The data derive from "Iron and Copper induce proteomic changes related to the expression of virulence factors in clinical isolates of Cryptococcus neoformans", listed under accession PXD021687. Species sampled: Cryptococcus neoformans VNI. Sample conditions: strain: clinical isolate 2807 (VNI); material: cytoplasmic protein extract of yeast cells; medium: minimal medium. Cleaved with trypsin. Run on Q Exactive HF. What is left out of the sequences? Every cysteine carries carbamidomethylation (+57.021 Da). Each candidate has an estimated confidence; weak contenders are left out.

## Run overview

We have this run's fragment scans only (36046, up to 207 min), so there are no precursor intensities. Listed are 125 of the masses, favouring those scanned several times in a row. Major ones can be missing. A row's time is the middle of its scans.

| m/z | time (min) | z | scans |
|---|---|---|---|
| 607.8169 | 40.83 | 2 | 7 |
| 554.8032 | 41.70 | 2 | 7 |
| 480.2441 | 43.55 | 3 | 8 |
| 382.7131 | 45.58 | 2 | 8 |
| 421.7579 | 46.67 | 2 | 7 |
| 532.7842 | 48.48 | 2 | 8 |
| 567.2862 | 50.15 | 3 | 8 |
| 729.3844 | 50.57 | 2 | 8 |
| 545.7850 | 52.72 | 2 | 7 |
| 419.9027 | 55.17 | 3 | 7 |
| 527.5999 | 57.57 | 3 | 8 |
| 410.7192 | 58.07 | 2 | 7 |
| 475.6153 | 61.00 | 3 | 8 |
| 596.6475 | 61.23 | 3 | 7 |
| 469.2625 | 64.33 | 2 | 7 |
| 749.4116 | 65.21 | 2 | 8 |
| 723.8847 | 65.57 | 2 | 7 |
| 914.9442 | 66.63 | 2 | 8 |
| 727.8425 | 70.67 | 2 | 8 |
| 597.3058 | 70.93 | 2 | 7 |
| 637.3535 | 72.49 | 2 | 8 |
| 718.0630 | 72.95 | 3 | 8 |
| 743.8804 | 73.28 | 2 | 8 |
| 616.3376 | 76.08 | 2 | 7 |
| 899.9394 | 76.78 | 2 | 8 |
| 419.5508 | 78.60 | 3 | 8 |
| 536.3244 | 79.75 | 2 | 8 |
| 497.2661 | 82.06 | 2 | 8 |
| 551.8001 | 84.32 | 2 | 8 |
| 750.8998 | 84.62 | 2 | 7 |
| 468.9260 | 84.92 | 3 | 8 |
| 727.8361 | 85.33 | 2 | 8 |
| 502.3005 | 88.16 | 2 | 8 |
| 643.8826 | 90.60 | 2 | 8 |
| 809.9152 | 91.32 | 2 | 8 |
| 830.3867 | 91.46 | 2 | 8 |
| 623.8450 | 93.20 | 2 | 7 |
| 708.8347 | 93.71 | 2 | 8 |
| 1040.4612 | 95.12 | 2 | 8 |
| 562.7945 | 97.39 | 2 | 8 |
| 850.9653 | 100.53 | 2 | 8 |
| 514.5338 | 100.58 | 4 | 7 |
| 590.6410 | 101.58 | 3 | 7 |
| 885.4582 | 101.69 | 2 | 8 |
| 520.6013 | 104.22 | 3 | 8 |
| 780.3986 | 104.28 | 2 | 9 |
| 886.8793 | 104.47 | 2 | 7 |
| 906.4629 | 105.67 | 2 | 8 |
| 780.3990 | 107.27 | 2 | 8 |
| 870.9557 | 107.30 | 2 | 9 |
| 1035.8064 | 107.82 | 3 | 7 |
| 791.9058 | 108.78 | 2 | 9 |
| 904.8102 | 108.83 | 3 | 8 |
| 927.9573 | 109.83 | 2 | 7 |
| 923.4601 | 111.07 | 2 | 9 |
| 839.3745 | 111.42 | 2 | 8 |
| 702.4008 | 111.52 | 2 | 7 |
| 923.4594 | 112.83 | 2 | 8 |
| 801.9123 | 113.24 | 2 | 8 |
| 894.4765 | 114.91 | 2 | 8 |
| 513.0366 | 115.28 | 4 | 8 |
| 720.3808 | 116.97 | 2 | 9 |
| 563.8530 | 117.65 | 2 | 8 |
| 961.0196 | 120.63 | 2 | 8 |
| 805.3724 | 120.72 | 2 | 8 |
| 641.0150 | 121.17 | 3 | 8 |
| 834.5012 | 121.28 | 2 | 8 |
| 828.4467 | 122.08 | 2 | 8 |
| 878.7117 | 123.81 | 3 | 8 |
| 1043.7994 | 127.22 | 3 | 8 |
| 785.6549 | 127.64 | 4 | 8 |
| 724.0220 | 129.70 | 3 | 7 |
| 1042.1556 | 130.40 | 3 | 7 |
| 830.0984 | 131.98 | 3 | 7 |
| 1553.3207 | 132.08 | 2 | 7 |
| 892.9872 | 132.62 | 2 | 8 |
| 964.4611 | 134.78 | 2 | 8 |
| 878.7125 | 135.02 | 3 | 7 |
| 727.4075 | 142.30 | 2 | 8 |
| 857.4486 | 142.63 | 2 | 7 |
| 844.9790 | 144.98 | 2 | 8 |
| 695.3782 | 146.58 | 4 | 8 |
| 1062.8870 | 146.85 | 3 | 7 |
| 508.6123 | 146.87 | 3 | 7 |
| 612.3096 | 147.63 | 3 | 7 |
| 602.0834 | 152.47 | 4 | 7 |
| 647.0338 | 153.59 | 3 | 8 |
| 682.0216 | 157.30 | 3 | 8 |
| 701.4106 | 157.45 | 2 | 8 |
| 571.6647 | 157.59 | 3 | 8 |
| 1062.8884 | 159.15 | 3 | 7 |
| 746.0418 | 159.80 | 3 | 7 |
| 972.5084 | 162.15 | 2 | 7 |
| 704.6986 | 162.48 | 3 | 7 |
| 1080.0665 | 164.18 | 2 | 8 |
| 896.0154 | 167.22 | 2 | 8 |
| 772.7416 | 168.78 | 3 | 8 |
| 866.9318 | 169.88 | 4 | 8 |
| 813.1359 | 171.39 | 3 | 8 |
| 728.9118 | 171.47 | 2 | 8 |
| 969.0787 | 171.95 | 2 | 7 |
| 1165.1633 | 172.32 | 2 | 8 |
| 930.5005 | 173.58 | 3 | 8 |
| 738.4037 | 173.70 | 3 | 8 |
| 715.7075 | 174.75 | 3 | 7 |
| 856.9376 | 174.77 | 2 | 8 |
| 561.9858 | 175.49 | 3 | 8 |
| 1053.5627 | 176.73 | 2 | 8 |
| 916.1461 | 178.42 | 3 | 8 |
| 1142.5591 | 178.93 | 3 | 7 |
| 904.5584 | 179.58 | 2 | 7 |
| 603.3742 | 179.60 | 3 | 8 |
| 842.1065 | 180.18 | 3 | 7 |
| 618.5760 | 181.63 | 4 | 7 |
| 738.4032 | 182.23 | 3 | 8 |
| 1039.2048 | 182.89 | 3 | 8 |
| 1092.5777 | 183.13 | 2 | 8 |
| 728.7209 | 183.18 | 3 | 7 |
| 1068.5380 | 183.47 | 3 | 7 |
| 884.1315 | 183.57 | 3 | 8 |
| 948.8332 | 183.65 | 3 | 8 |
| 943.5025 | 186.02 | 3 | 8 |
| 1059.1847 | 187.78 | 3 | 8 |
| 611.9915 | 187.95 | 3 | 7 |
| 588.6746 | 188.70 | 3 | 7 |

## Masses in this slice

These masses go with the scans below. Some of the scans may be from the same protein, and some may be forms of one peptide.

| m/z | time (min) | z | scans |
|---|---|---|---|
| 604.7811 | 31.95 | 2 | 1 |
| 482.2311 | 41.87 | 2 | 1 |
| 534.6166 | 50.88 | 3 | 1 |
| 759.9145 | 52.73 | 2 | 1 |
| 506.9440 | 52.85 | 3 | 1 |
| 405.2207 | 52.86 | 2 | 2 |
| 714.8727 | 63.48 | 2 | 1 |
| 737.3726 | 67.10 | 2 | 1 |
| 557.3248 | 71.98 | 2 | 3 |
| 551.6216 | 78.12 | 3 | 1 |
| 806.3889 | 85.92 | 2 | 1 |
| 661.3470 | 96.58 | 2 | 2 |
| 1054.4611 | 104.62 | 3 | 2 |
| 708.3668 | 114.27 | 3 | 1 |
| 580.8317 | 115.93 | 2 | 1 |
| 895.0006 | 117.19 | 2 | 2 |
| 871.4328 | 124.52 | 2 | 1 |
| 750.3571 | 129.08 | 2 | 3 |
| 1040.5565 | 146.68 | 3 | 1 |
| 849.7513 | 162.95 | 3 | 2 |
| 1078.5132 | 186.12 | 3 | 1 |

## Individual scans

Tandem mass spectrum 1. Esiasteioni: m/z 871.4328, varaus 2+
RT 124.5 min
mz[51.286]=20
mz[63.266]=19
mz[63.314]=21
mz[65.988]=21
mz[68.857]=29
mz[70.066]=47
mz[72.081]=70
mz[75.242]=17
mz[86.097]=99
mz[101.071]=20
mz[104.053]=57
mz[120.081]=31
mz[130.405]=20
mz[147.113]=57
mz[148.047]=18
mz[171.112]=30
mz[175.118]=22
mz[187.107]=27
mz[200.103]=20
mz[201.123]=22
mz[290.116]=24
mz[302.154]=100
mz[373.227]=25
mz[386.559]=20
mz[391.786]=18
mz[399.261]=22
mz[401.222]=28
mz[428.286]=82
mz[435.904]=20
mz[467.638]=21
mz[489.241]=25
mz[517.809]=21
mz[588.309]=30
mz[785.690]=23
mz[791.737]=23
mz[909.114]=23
Fragment matches: y1 (147.113), y4 (428.286), b2 (171.112), b3 (302.154), b4 (401.222), a4 (373.227), internal-VT (201.123), internal-ASM (290.116), immonium P (70.066), immonium V (72.081), immonium L/I (86.097), immonium M (104.053), immonium F (120.081)
Match: GLMVTNFDASMFPAIK - 45% or another sequence or form - 55%
Source protein: Multisite-specific tRNA:(Cytosine-C5)-methyltransferase (CNAG_00874, J9VU45), if the peptide is right

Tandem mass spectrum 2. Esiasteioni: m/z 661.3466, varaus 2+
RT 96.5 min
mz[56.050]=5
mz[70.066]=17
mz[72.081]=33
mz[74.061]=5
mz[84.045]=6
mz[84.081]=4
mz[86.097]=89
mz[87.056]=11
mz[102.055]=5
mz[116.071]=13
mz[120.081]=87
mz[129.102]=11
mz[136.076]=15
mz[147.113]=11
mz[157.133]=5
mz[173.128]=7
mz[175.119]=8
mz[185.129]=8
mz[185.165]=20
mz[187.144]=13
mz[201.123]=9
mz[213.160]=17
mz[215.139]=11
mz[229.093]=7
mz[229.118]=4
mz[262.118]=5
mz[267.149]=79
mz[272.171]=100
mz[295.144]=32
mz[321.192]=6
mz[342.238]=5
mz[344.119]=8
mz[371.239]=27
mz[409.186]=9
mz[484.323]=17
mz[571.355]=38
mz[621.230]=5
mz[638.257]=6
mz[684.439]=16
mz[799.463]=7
Fragment matches: y1 (175.119), y2 (272.171), y3 (371.239), y4 (484.323), y5 (571.355), y6 (684.439), y7 (799.463), b2 (295.144), b3 (409.186), b5 (638.257), b5-NH3 (621.230), a2 (267.149), internal-LS-CO (173.128), internal-LV-CO (185.165), internal-LS (201.123), internal-LV (213.160), internal-NN (229.093), internal-DL (229.118), internal-FN (262.118), internal-NND (344.119), immonium P (70.066), immonium V (72.081), immonium L/I (86.097), immonium N (87.056), immonium F (120.081)
Match: FFNNDLSLVPR - 99%
Source protein: Glucosamine-6-phosphate isomerase (CNAG_06098, J9VVN4)

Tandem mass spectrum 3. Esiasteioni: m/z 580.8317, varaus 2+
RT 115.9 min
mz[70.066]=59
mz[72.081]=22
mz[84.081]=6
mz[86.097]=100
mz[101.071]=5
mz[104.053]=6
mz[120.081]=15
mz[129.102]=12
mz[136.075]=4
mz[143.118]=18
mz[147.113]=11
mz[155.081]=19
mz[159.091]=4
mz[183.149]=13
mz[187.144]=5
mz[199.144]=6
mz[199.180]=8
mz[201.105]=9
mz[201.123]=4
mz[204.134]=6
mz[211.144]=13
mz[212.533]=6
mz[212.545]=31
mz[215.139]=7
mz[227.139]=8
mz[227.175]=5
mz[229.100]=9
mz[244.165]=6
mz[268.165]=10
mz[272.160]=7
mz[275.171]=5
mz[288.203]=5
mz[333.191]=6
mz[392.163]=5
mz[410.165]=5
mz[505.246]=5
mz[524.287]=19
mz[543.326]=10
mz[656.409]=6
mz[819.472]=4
Fragment matches: y1 (147.113), y2 (333.191), y4 (543.326), y5 (656.409), y6 (819.472), y8++ (524.287), b2 (211.144), b4 (505.246), y1-H2O (129.102), a2 (183.149), internal-PM-CO (201.105), internal-PM (229.100), internal-PMY (392.163), immonium P (70.066), immonium K-NH3 (84.081), immonium L/I (86.097), immonium M (104.053), immonium Y (136.075), immonium W (159.091)
Match: LPMYLPIWK - 99%
Source protein: Multisite-specific tRNA:(Cytosine-C5)-methyltransferase (CNAG_00874, J9VU45)

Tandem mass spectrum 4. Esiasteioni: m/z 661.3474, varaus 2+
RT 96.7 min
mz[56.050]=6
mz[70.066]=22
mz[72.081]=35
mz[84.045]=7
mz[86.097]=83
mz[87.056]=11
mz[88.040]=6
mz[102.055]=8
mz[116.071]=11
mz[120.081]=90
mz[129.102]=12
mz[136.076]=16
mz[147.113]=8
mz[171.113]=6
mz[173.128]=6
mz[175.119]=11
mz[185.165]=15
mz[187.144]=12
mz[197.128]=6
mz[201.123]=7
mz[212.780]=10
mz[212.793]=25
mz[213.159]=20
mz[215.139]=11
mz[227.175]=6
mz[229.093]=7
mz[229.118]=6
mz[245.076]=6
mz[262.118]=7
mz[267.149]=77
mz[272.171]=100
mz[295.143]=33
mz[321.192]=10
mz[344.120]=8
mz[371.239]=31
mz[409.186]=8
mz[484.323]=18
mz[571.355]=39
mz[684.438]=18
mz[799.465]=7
Same precursor as scan 2 and at about the same time. Shared peaks include scan 2's b3, y1, y2, y3, y4, y5, y6 and y7.
Fragment matches: y1 (175.119), y2 (272.171), y3 (371.239), y4 (484.323), y5 (571.355), y6 (684.438), y7 (799.465), b2 (295.143), b3 (409.186), a2 (267.149), internal-LS-CO (173.128), internal-LV-CO (185.165), internal-VP (197.128), internal-LS (201.123), internal-LV (213.159), internal-NN (229.093), internal-DL (229.118), internal-FN (262.118), internal-NND (344.120), immonium P (70.066), immonium V (72.081), immonium L/I (86.097), immonium N (87.056), immonium D (88.040), immonium F (120.081)
Match: FFNNDLSLVPR - 99%
Source protein: Glucosamine-6-phosphate isomerase (CNAG_06098, J9VVN4)

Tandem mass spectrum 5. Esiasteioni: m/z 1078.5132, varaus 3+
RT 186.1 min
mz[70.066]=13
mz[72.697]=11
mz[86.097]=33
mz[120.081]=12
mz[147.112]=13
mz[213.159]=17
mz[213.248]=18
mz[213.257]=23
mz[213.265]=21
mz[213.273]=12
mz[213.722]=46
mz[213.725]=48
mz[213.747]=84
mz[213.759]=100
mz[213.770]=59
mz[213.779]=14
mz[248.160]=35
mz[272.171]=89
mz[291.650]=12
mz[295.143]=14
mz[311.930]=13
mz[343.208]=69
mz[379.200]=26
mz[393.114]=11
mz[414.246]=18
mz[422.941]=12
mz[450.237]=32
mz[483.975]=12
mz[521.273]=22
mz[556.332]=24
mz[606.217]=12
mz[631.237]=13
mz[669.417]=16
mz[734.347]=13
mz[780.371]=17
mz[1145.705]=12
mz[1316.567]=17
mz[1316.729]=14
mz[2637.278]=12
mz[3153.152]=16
Fragment matches: y1 (147.112), y2 (248.160), y3 (379.200), y4 (450.237), y5 (521.273), y8 (780.371), b2 (295.143), immonium P (70.066), immonium L/I (86.097), immonium F (120.081)
Match: FFETLEVPIIDNTAFEEDLTEGMAAAMTK - 90%
Source protein: Methylthioribulose-1-phosphate dehydratase (MDE1, J9VZY2)

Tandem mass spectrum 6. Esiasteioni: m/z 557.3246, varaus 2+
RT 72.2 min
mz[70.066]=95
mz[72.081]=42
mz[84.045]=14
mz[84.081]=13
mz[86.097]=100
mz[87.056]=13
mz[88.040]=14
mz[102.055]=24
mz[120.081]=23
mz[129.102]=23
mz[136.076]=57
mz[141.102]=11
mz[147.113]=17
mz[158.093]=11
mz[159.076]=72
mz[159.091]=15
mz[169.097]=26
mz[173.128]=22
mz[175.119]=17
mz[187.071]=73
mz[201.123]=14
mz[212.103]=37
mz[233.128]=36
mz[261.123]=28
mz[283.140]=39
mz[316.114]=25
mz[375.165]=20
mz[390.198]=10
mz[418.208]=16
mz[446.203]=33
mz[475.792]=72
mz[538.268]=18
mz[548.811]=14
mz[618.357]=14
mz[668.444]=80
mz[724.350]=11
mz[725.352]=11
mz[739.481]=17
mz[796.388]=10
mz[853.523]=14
Fragment matches: y1 (175.119), y6 (668.444), y7 (739.481), y8 (853.523), y9++ (475.792), b2 (261.123), b3 (375.165), b4 (446.203), y1-NH3 (158.093), a2 (233.128), a4 (418.208), prec-NH3++ (548.811), internal-AP-CO (141.102), internal-AP (169.097), internal-PN (212.103), internal-PNA (283.140), immonium P (70.066), immonium V (72.081), immonium L/I (86.097), immonium N (87.056), immonium Y (136.076)
Match: YPNAPAILVR - 99%
Source protein: Methylthioribulose-1-phosphate dehydratase (MDE1, J9VZY2)

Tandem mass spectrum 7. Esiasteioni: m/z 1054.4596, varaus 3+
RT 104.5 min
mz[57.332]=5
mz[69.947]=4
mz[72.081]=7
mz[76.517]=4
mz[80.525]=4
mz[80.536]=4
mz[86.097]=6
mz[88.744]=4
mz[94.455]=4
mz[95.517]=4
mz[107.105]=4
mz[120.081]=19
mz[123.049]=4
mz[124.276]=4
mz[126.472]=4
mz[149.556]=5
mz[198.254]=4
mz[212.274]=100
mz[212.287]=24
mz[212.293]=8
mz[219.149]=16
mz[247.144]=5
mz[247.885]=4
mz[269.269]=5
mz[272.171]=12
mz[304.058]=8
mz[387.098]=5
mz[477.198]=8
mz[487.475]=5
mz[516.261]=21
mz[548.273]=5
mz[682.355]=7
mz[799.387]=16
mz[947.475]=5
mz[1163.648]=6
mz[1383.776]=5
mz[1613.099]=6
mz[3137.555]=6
Fragment matches: -
Match: unassigned

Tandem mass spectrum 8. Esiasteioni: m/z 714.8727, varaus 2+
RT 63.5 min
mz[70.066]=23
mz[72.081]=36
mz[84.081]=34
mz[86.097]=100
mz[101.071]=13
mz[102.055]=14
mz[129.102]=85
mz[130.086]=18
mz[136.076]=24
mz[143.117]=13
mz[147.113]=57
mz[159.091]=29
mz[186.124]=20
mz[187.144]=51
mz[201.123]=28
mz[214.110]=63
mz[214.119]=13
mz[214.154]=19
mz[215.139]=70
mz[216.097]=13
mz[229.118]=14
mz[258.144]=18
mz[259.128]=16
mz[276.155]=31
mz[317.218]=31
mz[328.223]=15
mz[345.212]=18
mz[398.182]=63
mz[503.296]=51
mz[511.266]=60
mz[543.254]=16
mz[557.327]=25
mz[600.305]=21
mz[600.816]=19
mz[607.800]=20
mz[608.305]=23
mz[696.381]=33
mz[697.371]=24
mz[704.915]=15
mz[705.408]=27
Fragment matches: y1 (147.113), y2 (276.155), y5 (557.327), y10++ (607.800), b2 (215.139), b3 (328.223), y1-H2O (129.102), y1-NH3 (130.086), y2-H2O (258.144), y2-NH3 (259.128), a2 (187.144), internal-HYP (398.182), immonium P (70.066), immonium K-NH3 (84.081), immonium L/I (86.097), immonium E (102.055), immonium Y (136.076), y10++ isotope (608.305)
Match: TLLEDHYPALEK - 90%
Source protein: Multisite-specific tRNA:(Cytosine-C5)-methyltransferase (CNAG_00874, J9VU45)

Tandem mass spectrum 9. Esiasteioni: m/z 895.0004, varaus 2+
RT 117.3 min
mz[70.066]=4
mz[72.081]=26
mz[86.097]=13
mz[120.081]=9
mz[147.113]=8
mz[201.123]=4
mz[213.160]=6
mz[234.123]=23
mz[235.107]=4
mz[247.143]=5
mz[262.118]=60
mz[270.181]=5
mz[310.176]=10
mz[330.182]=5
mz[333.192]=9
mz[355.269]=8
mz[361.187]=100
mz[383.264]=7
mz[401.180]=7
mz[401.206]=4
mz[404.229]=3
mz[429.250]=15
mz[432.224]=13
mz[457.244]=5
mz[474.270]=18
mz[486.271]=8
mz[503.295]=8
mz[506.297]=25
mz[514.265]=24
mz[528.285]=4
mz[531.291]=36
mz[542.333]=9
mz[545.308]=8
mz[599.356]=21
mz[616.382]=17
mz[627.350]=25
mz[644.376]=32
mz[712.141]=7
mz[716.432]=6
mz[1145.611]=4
Fragment matches: y1 (147.113), y2 (310.176), y4 (506.297), y6 (716.432), y11 (1145.611), b2 (262.118), b3 (361.187), b4 (474.270), b5 (531.291), b6 (644.376), b4-NH3 (457.244), b5-NH3 (514.265), b6-NH3 (627.350), a2 (234.123), a3 (333.192), a5 (503.295), a6 (616.382), internal-VL (213.160), internal-FV (247.143), internal-VLG (270.181), internal-VLGL (383.264), immonium P (70.066), immonium V (72.081), immonium L/I (86.097), immonium F (120.081)
Match: NFVLGLPTGSSPLPVYK - 99%
Source protein: Glucosamine-6-phosphate isomerase (CNAG_06098, J9VVN4)

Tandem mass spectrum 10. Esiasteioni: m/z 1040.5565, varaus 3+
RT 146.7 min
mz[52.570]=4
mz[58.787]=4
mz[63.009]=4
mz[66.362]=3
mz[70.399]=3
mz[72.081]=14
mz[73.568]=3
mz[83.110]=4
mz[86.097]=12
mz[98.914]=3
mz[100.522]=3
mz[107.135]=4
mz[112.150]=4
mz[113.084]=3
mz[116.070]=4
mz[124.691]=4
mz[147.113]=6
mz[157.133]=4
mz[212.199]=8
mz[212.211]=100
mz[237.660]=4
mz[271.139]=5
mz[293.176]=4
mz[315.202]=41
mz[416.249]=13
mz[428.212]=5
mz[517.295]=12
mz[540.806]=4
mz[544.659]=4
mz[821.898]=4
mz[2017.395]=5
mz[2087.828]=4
Fragment matches: -
Match: unknown

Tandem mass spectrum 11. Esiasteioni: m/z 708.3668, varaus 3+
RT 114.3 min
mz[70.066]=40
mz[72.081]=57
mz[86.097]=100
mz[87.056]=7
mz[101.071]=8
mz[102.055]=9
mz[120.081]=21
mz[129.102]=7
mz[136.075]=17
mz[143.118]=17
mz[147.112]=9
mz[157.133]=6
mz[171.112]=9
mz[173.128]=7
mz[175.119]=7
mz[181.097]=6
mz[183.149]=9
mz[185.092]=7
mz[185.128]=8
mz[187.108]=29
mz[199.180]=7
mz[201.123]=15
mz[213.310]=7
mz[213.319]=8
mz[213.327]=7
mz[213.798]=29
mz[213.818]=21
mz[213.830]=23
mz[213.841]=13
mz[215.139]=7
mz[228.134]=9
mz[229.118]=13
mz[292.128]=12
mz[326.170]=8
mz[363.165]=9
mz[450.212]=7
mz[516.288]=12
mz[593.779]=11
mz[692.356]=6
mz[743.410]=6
Fragment matches: y1 (175.119), y4 (516.288), y6 (743.410), b2 (171.112), a2 (143.118), internal-SL-CO (173.128), internal-PS (185.092), internal-SL (201.123), internal-NL (228.134), internal-VE (229.118), immonium P (70.066), immonium V (72.081), immonium L/I (86.097), immonium N (87.056), immonium E (102.055)
Match: GLPSSLWAPENVENLNLNR - 60% or another sequence or form - 40%
Source protein: Multisite-specific tRNA:(Cytosine-C5)-methyltransferase (CNAG_00874, J9VU45), if the peptide is right

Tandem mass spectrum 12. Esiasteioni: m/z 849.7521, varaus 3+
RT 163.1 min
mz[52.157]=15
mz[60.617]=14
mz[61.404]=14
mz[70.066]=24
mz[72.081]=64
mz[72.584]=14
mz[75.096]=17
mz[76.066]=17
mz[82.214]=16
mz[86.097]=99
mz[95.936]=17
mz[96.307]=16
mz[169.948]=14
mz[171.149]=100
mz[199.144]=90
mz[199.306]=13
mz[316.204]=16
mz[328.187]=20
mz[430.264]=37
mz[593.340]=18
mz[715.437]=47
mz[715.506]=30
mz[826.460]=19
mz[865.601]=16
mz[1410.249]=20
Fragment matches: -
Match: no reliable match

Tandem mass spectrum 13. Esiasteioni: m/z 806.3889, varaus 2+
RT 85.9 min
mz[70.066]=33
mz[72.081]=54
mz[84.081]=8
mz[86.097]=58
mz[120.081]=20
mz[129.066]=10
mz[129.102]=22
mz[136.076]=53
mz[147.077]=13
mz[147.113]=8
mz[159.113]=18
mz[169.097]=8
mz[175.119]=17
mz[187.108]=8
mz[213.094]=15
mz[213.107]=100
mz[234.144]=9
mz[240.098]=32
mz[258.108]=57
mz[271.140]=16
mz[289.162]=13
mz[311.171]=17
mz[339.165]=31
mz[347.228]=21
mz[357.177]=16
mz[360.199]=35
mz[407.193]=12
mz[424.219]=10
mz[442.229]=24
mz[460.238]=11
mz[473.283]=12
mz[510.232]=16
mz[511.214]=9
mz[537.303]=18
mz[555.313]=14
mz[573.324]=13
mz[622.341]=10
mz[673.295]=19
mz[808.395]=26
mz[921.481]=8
Fragment matches: y1 (175.119), y2 (289.162), y3 (360.199), y4 (473.283), y7 (808.395), y8 (921.481), b2 (258.108), b3 (357.177), b2-H2O (240.098), b3-H2O (339.165), b5-H2O (510.232), b5-NH3 (511.214), b6-H2O (673.295), internal-VGN (271.140), immonium V (72.081), immonium L/I (86.097), immonium Y (136.076)
Match: EQVGNYIGDYIANR - 99%
Source protein: Glucosamine-6-phosphate isomerase (CNAG_06098, J9VVN4)

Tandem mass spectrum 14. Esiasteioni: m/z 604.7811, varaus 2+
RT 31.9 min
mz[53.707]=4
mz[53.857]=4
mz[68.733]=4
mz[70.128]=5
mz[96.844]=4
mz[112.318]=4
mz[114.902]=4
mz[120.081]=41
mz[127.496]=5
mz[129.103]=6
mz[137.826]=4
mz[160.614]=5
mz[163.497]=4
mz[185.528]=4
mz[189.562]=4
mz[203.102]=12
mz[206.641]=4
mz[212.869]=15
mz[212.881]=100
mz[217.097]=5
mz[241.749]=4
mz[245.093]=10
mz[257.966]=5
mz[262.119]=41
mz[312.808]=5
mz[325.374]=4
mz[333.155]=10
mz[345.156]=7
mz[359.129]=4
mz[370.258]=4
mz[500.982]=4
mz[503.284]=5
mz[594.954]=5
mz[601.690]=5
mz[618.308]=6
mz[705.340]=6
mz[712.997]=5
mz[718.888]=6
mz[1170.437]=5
Fragment matches: y5 (503.284), y6 (618.308), y7 (705.340), b2 (262.119), b3 (333.155), y1-H2O (129.103), b2-NH3 (245.093), immonium F (120.081)
Match: FNAGNSDGGELK - 90%
Source protein: Multisite-specific tRNA:(Cytosine-C5)-methyltransferase (CNAG_00874, J9VU45)

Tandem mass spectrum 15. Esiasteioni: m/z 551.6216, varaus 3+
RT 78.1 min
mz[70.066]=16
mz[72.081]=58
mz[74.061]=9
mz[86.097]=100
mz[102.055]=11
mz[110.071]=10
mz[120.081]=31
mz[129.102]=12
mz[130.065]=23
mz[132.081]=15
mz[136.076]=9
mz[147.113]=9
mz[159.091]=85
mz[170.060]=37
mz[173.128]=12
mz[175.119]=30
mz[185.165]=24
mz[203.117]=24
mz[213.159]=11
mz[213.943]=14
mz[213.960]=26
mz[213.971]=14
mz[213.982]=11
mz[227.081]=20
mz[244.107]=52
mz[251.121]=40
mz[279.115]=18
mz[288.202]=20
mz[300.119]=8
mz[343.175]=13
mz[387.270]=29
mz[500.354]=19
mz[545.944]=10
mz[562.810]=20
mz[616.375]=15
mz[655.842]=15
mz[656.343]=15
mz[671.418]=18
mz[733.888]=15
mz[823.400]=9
Fragment matches: y1 (175.119), y2 (288.202), y5 (616.375), y10++ (562.810), y12++ (655.842), y14++ (733.888), b2 (244.107), b3 (343.175), prec-NH3+++ (545.944), immonium V (72.081), immonium L/I (86.097), immonium H (110.071), immonium W (159.091), y12++ isotope (656.343)
Match: WGVADGNSLHSLQLR - 99%
Source protein: Multisite-specific tRNA:(Cytosine-C5)-methyltransferase (CNAG_00874, J9VU45)

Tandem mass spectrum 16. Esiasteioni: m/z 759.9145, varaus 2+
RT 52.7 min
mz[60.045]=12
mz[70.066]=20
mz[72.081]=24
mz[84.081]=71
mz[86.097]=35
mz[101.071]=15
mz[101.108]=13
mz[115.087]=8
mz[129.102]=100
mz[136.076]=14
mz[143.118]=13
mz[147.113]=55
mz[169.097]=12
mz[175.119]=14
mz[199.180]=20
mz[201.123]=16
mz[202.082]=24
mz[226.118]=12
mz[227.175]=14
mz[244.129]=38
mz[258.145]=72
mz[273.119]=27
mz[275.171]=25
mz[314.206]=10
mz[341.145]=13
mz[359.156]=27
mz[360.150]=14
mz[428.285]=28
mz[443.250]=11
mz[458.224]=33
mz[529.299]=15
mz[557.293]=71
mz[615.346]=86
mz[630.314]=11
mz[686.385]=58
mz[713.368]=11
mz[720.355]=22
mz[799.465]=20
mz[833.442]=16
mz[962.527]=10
Fragment matches: y1 (147.113), y2 (275.171), y6 (615.346), y7 (686.385), y8 (799.465), y9 (962.527), b2 (244.129), b3 (359.156), b4 (458.224), b5 (557.293), b6 (720.355), b7 (833.442), y1-H2O (129.102), y2-NH3 (258.145), b2-H2O (226.118), b3-H2O (341.145), a1 (101.108), a5 (529.299), internal-AP (169.097), immonium S (60.045), immonium P (70.066), immonium V (72.081), immonium K-NH3 (84.081), immonium L/I (86.097), immonium Q (101.071), immonium Y (136.076)
Match: KDDVVYLAPSGVQK - 99%
Source protein: Methylthioribulose-1-phosphate dehydratase (MDE1, J9VZY2)

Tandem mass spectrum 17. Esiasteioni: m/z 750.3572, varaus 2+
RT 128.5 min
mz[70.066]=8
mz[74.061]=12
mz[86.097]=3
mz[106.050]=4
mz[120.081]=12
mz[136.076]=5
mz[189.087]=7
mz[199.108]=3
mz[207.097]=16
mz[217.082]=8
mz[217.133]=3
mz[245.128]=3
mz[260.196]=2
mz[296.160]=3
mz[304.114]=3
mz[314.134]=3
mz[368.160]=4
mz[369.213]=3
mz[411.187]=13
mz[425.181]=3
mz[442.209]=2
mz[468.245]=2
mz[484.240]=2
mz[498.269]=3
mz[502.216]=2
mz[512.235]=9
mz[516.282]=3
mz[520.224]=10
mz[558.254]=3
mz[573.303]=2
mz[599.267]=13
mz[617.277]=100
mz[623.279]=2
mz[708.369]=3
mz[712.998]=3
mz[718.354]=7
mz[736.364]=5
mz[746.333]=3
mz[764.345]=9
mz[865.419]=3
Fragment matches: -
Match: no reliable match

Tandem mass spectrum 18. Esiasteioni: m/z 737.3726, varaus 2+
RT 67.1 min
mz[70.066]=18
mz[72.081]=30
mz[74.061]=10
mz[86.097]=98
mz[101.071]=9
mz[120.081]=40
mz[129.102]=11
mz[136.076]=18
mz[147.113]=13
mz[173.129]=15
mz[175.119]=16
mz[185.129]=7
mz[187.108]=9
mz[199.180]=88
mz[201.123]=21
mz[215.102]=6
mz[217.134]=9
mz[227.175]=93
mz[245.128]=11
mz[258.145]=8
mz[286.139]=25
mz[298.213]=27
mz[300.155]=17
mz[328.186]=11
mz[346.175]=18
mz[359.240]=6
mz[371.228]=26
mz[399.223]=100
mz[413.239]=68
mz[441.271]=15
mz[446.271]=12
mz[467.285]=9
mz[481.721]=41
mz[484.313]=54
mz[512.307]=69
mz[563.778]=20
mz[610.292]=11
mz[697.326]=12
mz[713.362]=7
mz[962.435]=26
Fragment matches: y1 (175.119), y4 (446.271), y9 (962.435), y9++ (481.721), b2 (227.175), b3 (298.213), b4 (413.239), b5 (512.307), a2 (199.180), a5 (484.313), internal-LA (185.129), internal-DV-CO (187.108), internal-DV (215.102), internal-ADV (286.139), internal-LAD (300.155), internal-LADV (399.223), immonium P (70.066), immonium V (72.081), immonium T (74.061), immonium L/I (86.097)
Match: ILADVPCSGDGTLR - 90%
Source protein: Multisite-specific tRNA:(Cytosine-C5)-methyltransferase (CNAG_00874, J9VU45)

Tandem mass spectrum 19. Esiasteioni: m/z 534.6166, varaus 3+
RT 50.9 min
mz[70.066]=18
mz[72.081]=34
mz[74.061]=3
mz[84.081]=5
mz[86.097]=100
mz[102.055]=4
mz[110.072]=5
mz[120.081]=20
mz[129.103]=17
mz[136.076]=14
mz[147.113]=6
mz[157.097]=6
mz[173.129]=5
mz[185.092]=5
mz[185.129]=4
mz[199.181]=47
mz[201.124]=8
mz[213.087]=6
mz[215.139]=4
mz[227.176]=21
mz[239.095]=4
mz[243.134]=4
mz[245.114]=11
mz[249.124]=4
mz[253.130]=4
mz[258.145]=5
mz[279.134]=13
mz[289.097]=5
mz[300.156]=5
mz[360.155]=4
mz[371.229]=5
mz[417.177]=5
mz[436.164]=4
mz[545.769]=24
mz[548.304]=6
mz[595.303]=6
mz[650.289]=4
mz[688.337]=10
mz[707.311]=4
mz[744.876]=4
Fragment matches: y1 (147.113), y1++ (74.061), y10++ (545.769), y11++ (595.303), y13++ (688.337), y14++ (744.876), b2 (227.176), y1-H2O (129.103), a2 (199.181), internal-LA (185.129), internal-TL (215.139), internal-LAD (300.156), immonium P (70.066), immonium V (72.081), immonium K-NH3 (84.081), immonium L/I (86.097)
Match: ILADVPCSGDGTLRK - 90%
Source protein: Multisite-specific tRNA:(Cytosine-C5)-methyltransferase (CNAG_00874, J9VU45)

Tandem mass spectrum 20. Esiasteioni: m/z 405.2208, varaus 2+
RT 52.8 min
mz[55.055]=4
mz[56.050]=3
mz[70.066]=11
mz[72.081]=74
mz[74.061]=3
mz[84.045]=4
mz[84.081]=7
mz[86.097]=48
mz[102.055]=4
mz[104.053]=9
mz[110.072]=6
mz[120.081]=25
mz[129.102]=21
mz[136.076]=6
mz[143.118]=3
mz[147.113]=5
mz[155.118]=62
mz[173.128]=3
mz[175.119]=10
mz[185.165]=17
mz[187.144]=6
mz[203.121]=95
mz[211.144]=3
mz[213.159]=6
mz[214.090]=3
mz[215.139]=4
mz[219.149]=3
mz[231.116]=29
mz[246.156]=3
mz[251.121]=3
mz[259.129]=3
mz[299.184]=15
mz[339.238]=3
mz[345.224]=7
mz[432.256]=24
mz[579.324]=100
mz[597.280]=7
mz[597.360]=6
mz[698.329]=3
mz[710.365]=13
Fragment matches: y1 (175.119), y5 (579.324), y6 (710.365), b2 (231.116), a2 (203.121), immonium V (72.081), immonium M (104.053), immonium F (120.081)
Match: VMVAFSR - 75% or another sequence or form - 25%
Source protein: Oxidoreductase (CNAG_05320, J9VK20), if the peptide is right

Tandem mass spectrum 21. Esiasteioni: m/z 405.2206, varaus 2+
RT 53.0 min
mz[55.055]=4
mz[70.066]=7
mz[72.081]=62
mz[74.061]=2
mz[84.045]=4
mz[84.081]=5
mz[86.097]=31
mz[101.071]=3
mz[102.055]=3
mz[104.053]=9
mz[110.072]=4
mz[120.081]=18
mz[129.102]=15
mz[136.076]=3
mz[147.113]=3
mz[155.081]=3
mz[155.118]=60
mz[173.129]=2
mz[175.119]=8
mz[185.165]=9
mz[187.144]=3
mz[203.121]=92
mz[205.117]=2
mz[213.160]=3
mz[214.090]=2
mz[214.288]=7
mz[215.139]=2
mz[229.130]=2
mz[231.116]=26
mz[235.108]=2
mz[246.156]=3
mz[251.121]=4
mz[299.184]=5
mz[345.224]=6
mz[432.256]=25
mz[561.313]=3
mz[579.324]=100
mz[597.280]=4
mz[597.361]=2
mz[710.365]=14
Fragment matches: y1 (175.119), y5 (579.324), y6 (710.365), b2 (231.116), y5-H2O (561.313), a2 (203.121), internal-FS (235.108), immonium V (72.081), immonium M (104.053), immonium F (120.081)
Match: VMVAFSR - 75% or another sequence or form - 25%
Source protein: Oxidoreductase (CNAG_05320, J9VK20), if the peptide is right

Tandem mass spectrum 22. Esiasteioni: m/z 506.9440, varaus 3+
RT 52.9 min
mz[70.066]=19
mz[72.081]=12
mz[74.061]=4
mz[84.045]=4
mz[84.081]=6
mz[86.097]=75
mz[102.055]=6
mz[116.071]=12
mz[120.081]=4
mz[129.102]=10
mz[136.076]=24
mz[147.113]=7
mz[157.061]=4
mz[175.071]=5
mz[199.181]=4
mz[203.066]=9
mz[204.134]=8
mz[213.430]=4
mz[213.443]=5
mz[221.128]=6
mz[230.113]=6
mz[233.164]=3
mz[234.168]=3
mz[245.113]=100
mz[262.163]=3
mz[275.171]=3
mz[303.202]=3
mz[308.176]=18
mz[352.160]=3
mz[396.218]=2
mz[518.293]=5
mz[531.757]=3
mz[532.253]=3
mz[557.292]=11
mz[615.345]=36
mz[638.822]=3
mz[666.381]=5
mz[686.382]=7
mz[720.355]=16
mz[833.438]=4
Same neutral mass as scan 16, at another charge and at about the same time. Shared peaks include scan 16's b5, b6, b7, y1, y2, y6 and y7.
Fragment matches: y1 (147.113), y1++ (74.061), y2 (275.171), y5 (518.293), y6 (615.345), y6++ (308.176), y7 (686.382), b5 (557.292), b6 (720.355), b7 (833.438), y1-H2O (129.102), immonium P (70.066), immonium V (72.081), immonium Q-NH3 (84.045), immonium K-NH3 (84.081), immonium L/I (86.097), immonium Y (136.076)
Match: KDDVVYLAPSGVQK - 99%
Source protein: Methylthioribulose-1-phosphate dehydratase (MDE1, J9VZY2)

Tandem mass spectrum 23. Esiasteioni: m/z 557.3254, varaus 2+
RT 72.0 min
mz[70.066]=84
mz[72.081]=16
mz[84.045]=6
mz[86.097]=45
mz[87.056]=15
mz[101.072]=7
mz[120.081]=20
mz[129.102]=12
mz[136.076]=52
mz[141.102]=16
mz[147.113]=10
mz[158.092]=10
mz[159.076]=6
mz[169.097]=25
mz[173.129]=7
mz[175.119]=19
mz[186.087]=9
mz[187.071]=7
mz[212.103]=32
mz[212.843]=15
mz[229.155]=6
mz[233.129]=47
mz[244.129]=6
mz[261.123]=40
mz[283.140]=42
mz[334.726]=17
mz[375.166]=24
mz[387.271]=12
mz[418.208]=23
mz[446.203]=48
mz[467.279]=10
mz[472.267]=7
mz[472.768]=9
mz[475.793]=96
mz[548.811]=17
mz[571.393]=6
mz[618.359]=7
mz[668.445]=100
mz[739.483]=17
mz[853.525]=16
The same precursor as scan 6 and at about the same time. Shared peaks include scan 6's b2, b3, b4, y1, y6, y7, y8 and y9++.
Fragment matches: y1 (175.119), y3 (387.271), y5 (571.393), y6 (668.445), y6++ (334.726), y7 (739.483), y8 (853.525), y9++ (475.793), b2 (261.123), b3 (375.166), b4 (446.203), y1-NH3 (158.092), y9-NH3++ (467.279), a2 (233.129), a4 (418.208), prec-NH3++ (548.811), internal-AP-CO (141.102), internal-AP (169.097), internal-NA (186.087), internal-PN (212.103), internal-PNA (283.140), immonium P (70.066), immonium V (72.081), immonium L/I (86.097), immonium N (87.056), immonium Y (136.076)
Match: YPNAPAILVR - 99%
Source protein: Methylthioribulose-1-phosphate dehydratase (MDE1, J9VZY2)

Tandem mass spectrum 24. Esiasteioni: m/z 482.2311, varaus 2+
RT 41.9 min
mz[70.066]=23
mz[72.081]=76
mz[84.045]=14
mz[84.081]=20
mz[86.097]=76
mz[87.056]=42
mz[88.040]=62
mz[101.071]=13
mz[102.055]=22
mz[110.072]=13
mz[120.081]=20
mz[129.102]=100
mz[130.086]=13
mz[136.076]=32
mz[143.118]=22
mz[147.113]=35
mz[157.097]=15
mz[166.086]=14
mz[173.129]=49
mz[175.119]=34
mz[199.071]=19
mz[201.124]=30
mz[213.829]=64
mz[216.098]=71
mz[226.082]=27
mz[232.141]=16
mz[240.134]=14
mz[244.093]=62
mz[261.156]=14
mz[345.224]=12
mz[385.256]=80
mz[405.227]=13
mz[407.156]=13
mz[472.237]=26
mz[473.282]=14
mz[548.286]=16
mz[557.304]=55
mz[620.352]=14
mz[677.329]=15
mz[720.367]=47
Fragment matches: y1 (175.119), y3 (385.256), y5 (557.304), y6 (720.367), b2 (244.093), b3 (407.156), b2-H2O (226.082), a1 (87.056), a2 (216.098), immonium P (70.066), immonium E-H2O (84.045), immonium L/I (86.097), immonium D (88.040), immonium E (102.055), immonium Y (136.076)
Match: NEYGDPLR - 95%
Source protein: Multisite-specific tRNA:(Cytosine-C5)-methyltransferase (CNAG_00874, J9VU45)

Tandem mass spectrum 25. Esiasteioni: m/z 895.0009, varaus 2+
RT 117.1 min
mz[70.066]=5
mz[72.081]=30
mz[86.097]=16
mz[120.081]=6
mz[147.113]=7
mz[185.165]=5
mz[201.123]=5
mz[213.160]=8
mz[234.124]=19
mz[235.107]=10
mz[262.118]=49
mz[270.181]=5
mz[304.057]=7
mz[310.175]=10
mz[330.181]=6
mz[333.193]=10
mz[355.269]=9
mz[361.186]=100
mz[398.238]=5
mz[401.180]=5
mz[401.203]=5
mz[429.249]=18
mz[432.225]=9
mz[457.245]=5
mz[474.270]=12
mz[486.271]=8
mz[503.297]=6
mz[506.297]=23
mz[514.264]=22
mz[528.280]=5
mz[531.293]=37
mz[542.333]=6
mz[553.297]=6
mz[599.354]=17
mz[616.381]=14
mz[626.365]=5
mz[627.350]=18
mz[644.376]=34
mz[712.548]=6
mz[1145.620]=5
The same precursor as scan 9 and at about the same time. Shared peaks include that scan's b3, b4, b5, b6, y1, y2, y4 and y11.
Fragment matches: y1 (147.113), y2 (310.175), y4 (506.297), y11 (1145.620), b2 (262.118), b3 (361.186), b4 (474.270), b5 (531.293), b6 (644.376), b4-NH3 (457.245), b5-NH3 (514.264), b6-H2O (626.365), b6-NH3 (627.350), a2 (234.124), a3 (333.193), a5 (503.297), a6 (616.381), internal-VL-CO (185.165), internal-VL (213.160), internal-VLG (270.181), immonium P (70.066), immonium V (72.081), immonium L/I (86.097), immonium F (120.081)
Match: NFVLGLPTGSSPLPVYK - 99%
Source protein: Glucosamine-6-phosphate isomerase (CNAG_06098, J9VVN4)

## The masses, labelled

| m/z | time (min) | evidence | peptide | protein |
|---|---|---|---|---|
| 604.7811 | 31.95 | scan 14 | FNAGNSDGGELK | Multisite-specific tRNA:(Cytosine-C5)-methyltransferase (J9VU45) |
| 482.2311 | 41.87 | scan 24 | NEYGDPLR | Multisite-specific tRNA:(Cytosine-C5)-methyltransferase (J9VU45) |
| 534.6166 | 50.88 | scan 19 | ILADVPCSGDGTLRK | Multisite-specific tRNA:(Cytosine-C5)-methyltransferase (J9VU45) |
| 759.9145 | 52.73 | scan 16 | KDDVVYLAPSGVQK | MDE1 |
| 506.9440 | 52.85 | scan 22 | KDDVVYLAPSGVQK | MDE1 |
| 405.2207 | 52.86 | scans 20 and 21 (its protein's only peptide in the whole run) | VMVAFSR (uncertain) | Oxidoreductase (J9VK20), if the peptide is right (rests on one peptide) |
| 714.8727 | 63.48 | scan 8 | TLLEDHYPALEK | Multisite-specific tRNA:(Cytosine-C5)-methyltransferase (J9VU45) |
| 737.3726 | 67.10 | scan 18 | ILADVPCSGDGTLR | Multisite-specific tRNA:(Cytosine-C5)-methyltransferase (J9VU45) |
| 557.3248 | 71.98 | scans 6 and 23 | YPNAPAILVR | MDE1 |
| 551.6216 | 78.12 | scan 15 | WGVADGNSLHSLQLR | Multisite-specific tRNA:(Cytosine-C5)-methyltransferase (J9VU45) |
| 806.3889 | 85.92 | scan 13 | EQVGNYIGDYIANR | Glucosamine-6-phosphate isomerase (J9VVN4) |
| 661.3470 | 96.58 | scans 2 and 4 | FFNNDLSLVPR | Glucosamine-6-phosphate isomerase (J9VVN4) |
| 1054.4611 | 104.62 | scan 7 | unknown | - |
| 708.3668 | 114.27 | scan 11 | GLPSSLWAPENVENLNLNR (uncertain) | Multisite-specific tRNA:(Cytosine-C5)-methyltransferase (J9VU45), if the peptide is right |
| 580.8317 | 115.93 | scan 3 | LPMYLPIWK | Multisite-specific tRNA:(Cytosine-C5)-methyltransferase (J9VU45) |
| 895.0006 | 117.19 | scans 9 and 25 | NFVLGLPTGSSPLPVYK | Glucosamine-6-phosphate isomerase (J9VVN4) |
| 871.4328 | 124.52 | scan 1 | GLMVTNFDASMFPAIK (only a guess) | Multisite-specific tRNA:(Cytosine-C5)-methyltransferase (J9VU45), if the peptide is right |
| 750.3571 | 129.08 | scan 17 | unknown | - |
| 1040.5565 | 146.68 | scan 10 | unknown | - |
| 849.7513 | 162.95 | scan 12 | unknown | - |
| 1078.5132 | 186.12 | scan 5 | FFETLEVPIIDNTAFEEDLTEGMAAAMTK | MDE1 |

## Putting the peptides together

- Scans 2, 4, 9, 13 and 25: 3 peptides of Glucosamine-6-phosphate isomerase (CNAG_06098, J9VVN4). These scans cover residues 10-23, 35-51 and 174-184 of its 286 residues.
- Scans 3, 8, 14, 15, 18, 19 and 24: 7 peptides of Multisite-specific tRNA:(Cytosine-C5)-methyltransferase (CNAG_00874, J9VU45). These scans cover residues 253-267, 275-289, 532-539, 616-627 and 649-669 of its 751 residues. Scans 1 and 11 may belong here too.
- Scans 5, 6, 16, 22 and 23: 3 peptides of Methylthioribulose-1-phosphate dehydratase (MDE1, J9VZY2). These scans cover residues 50-63 and 164-202 of its 244 residues.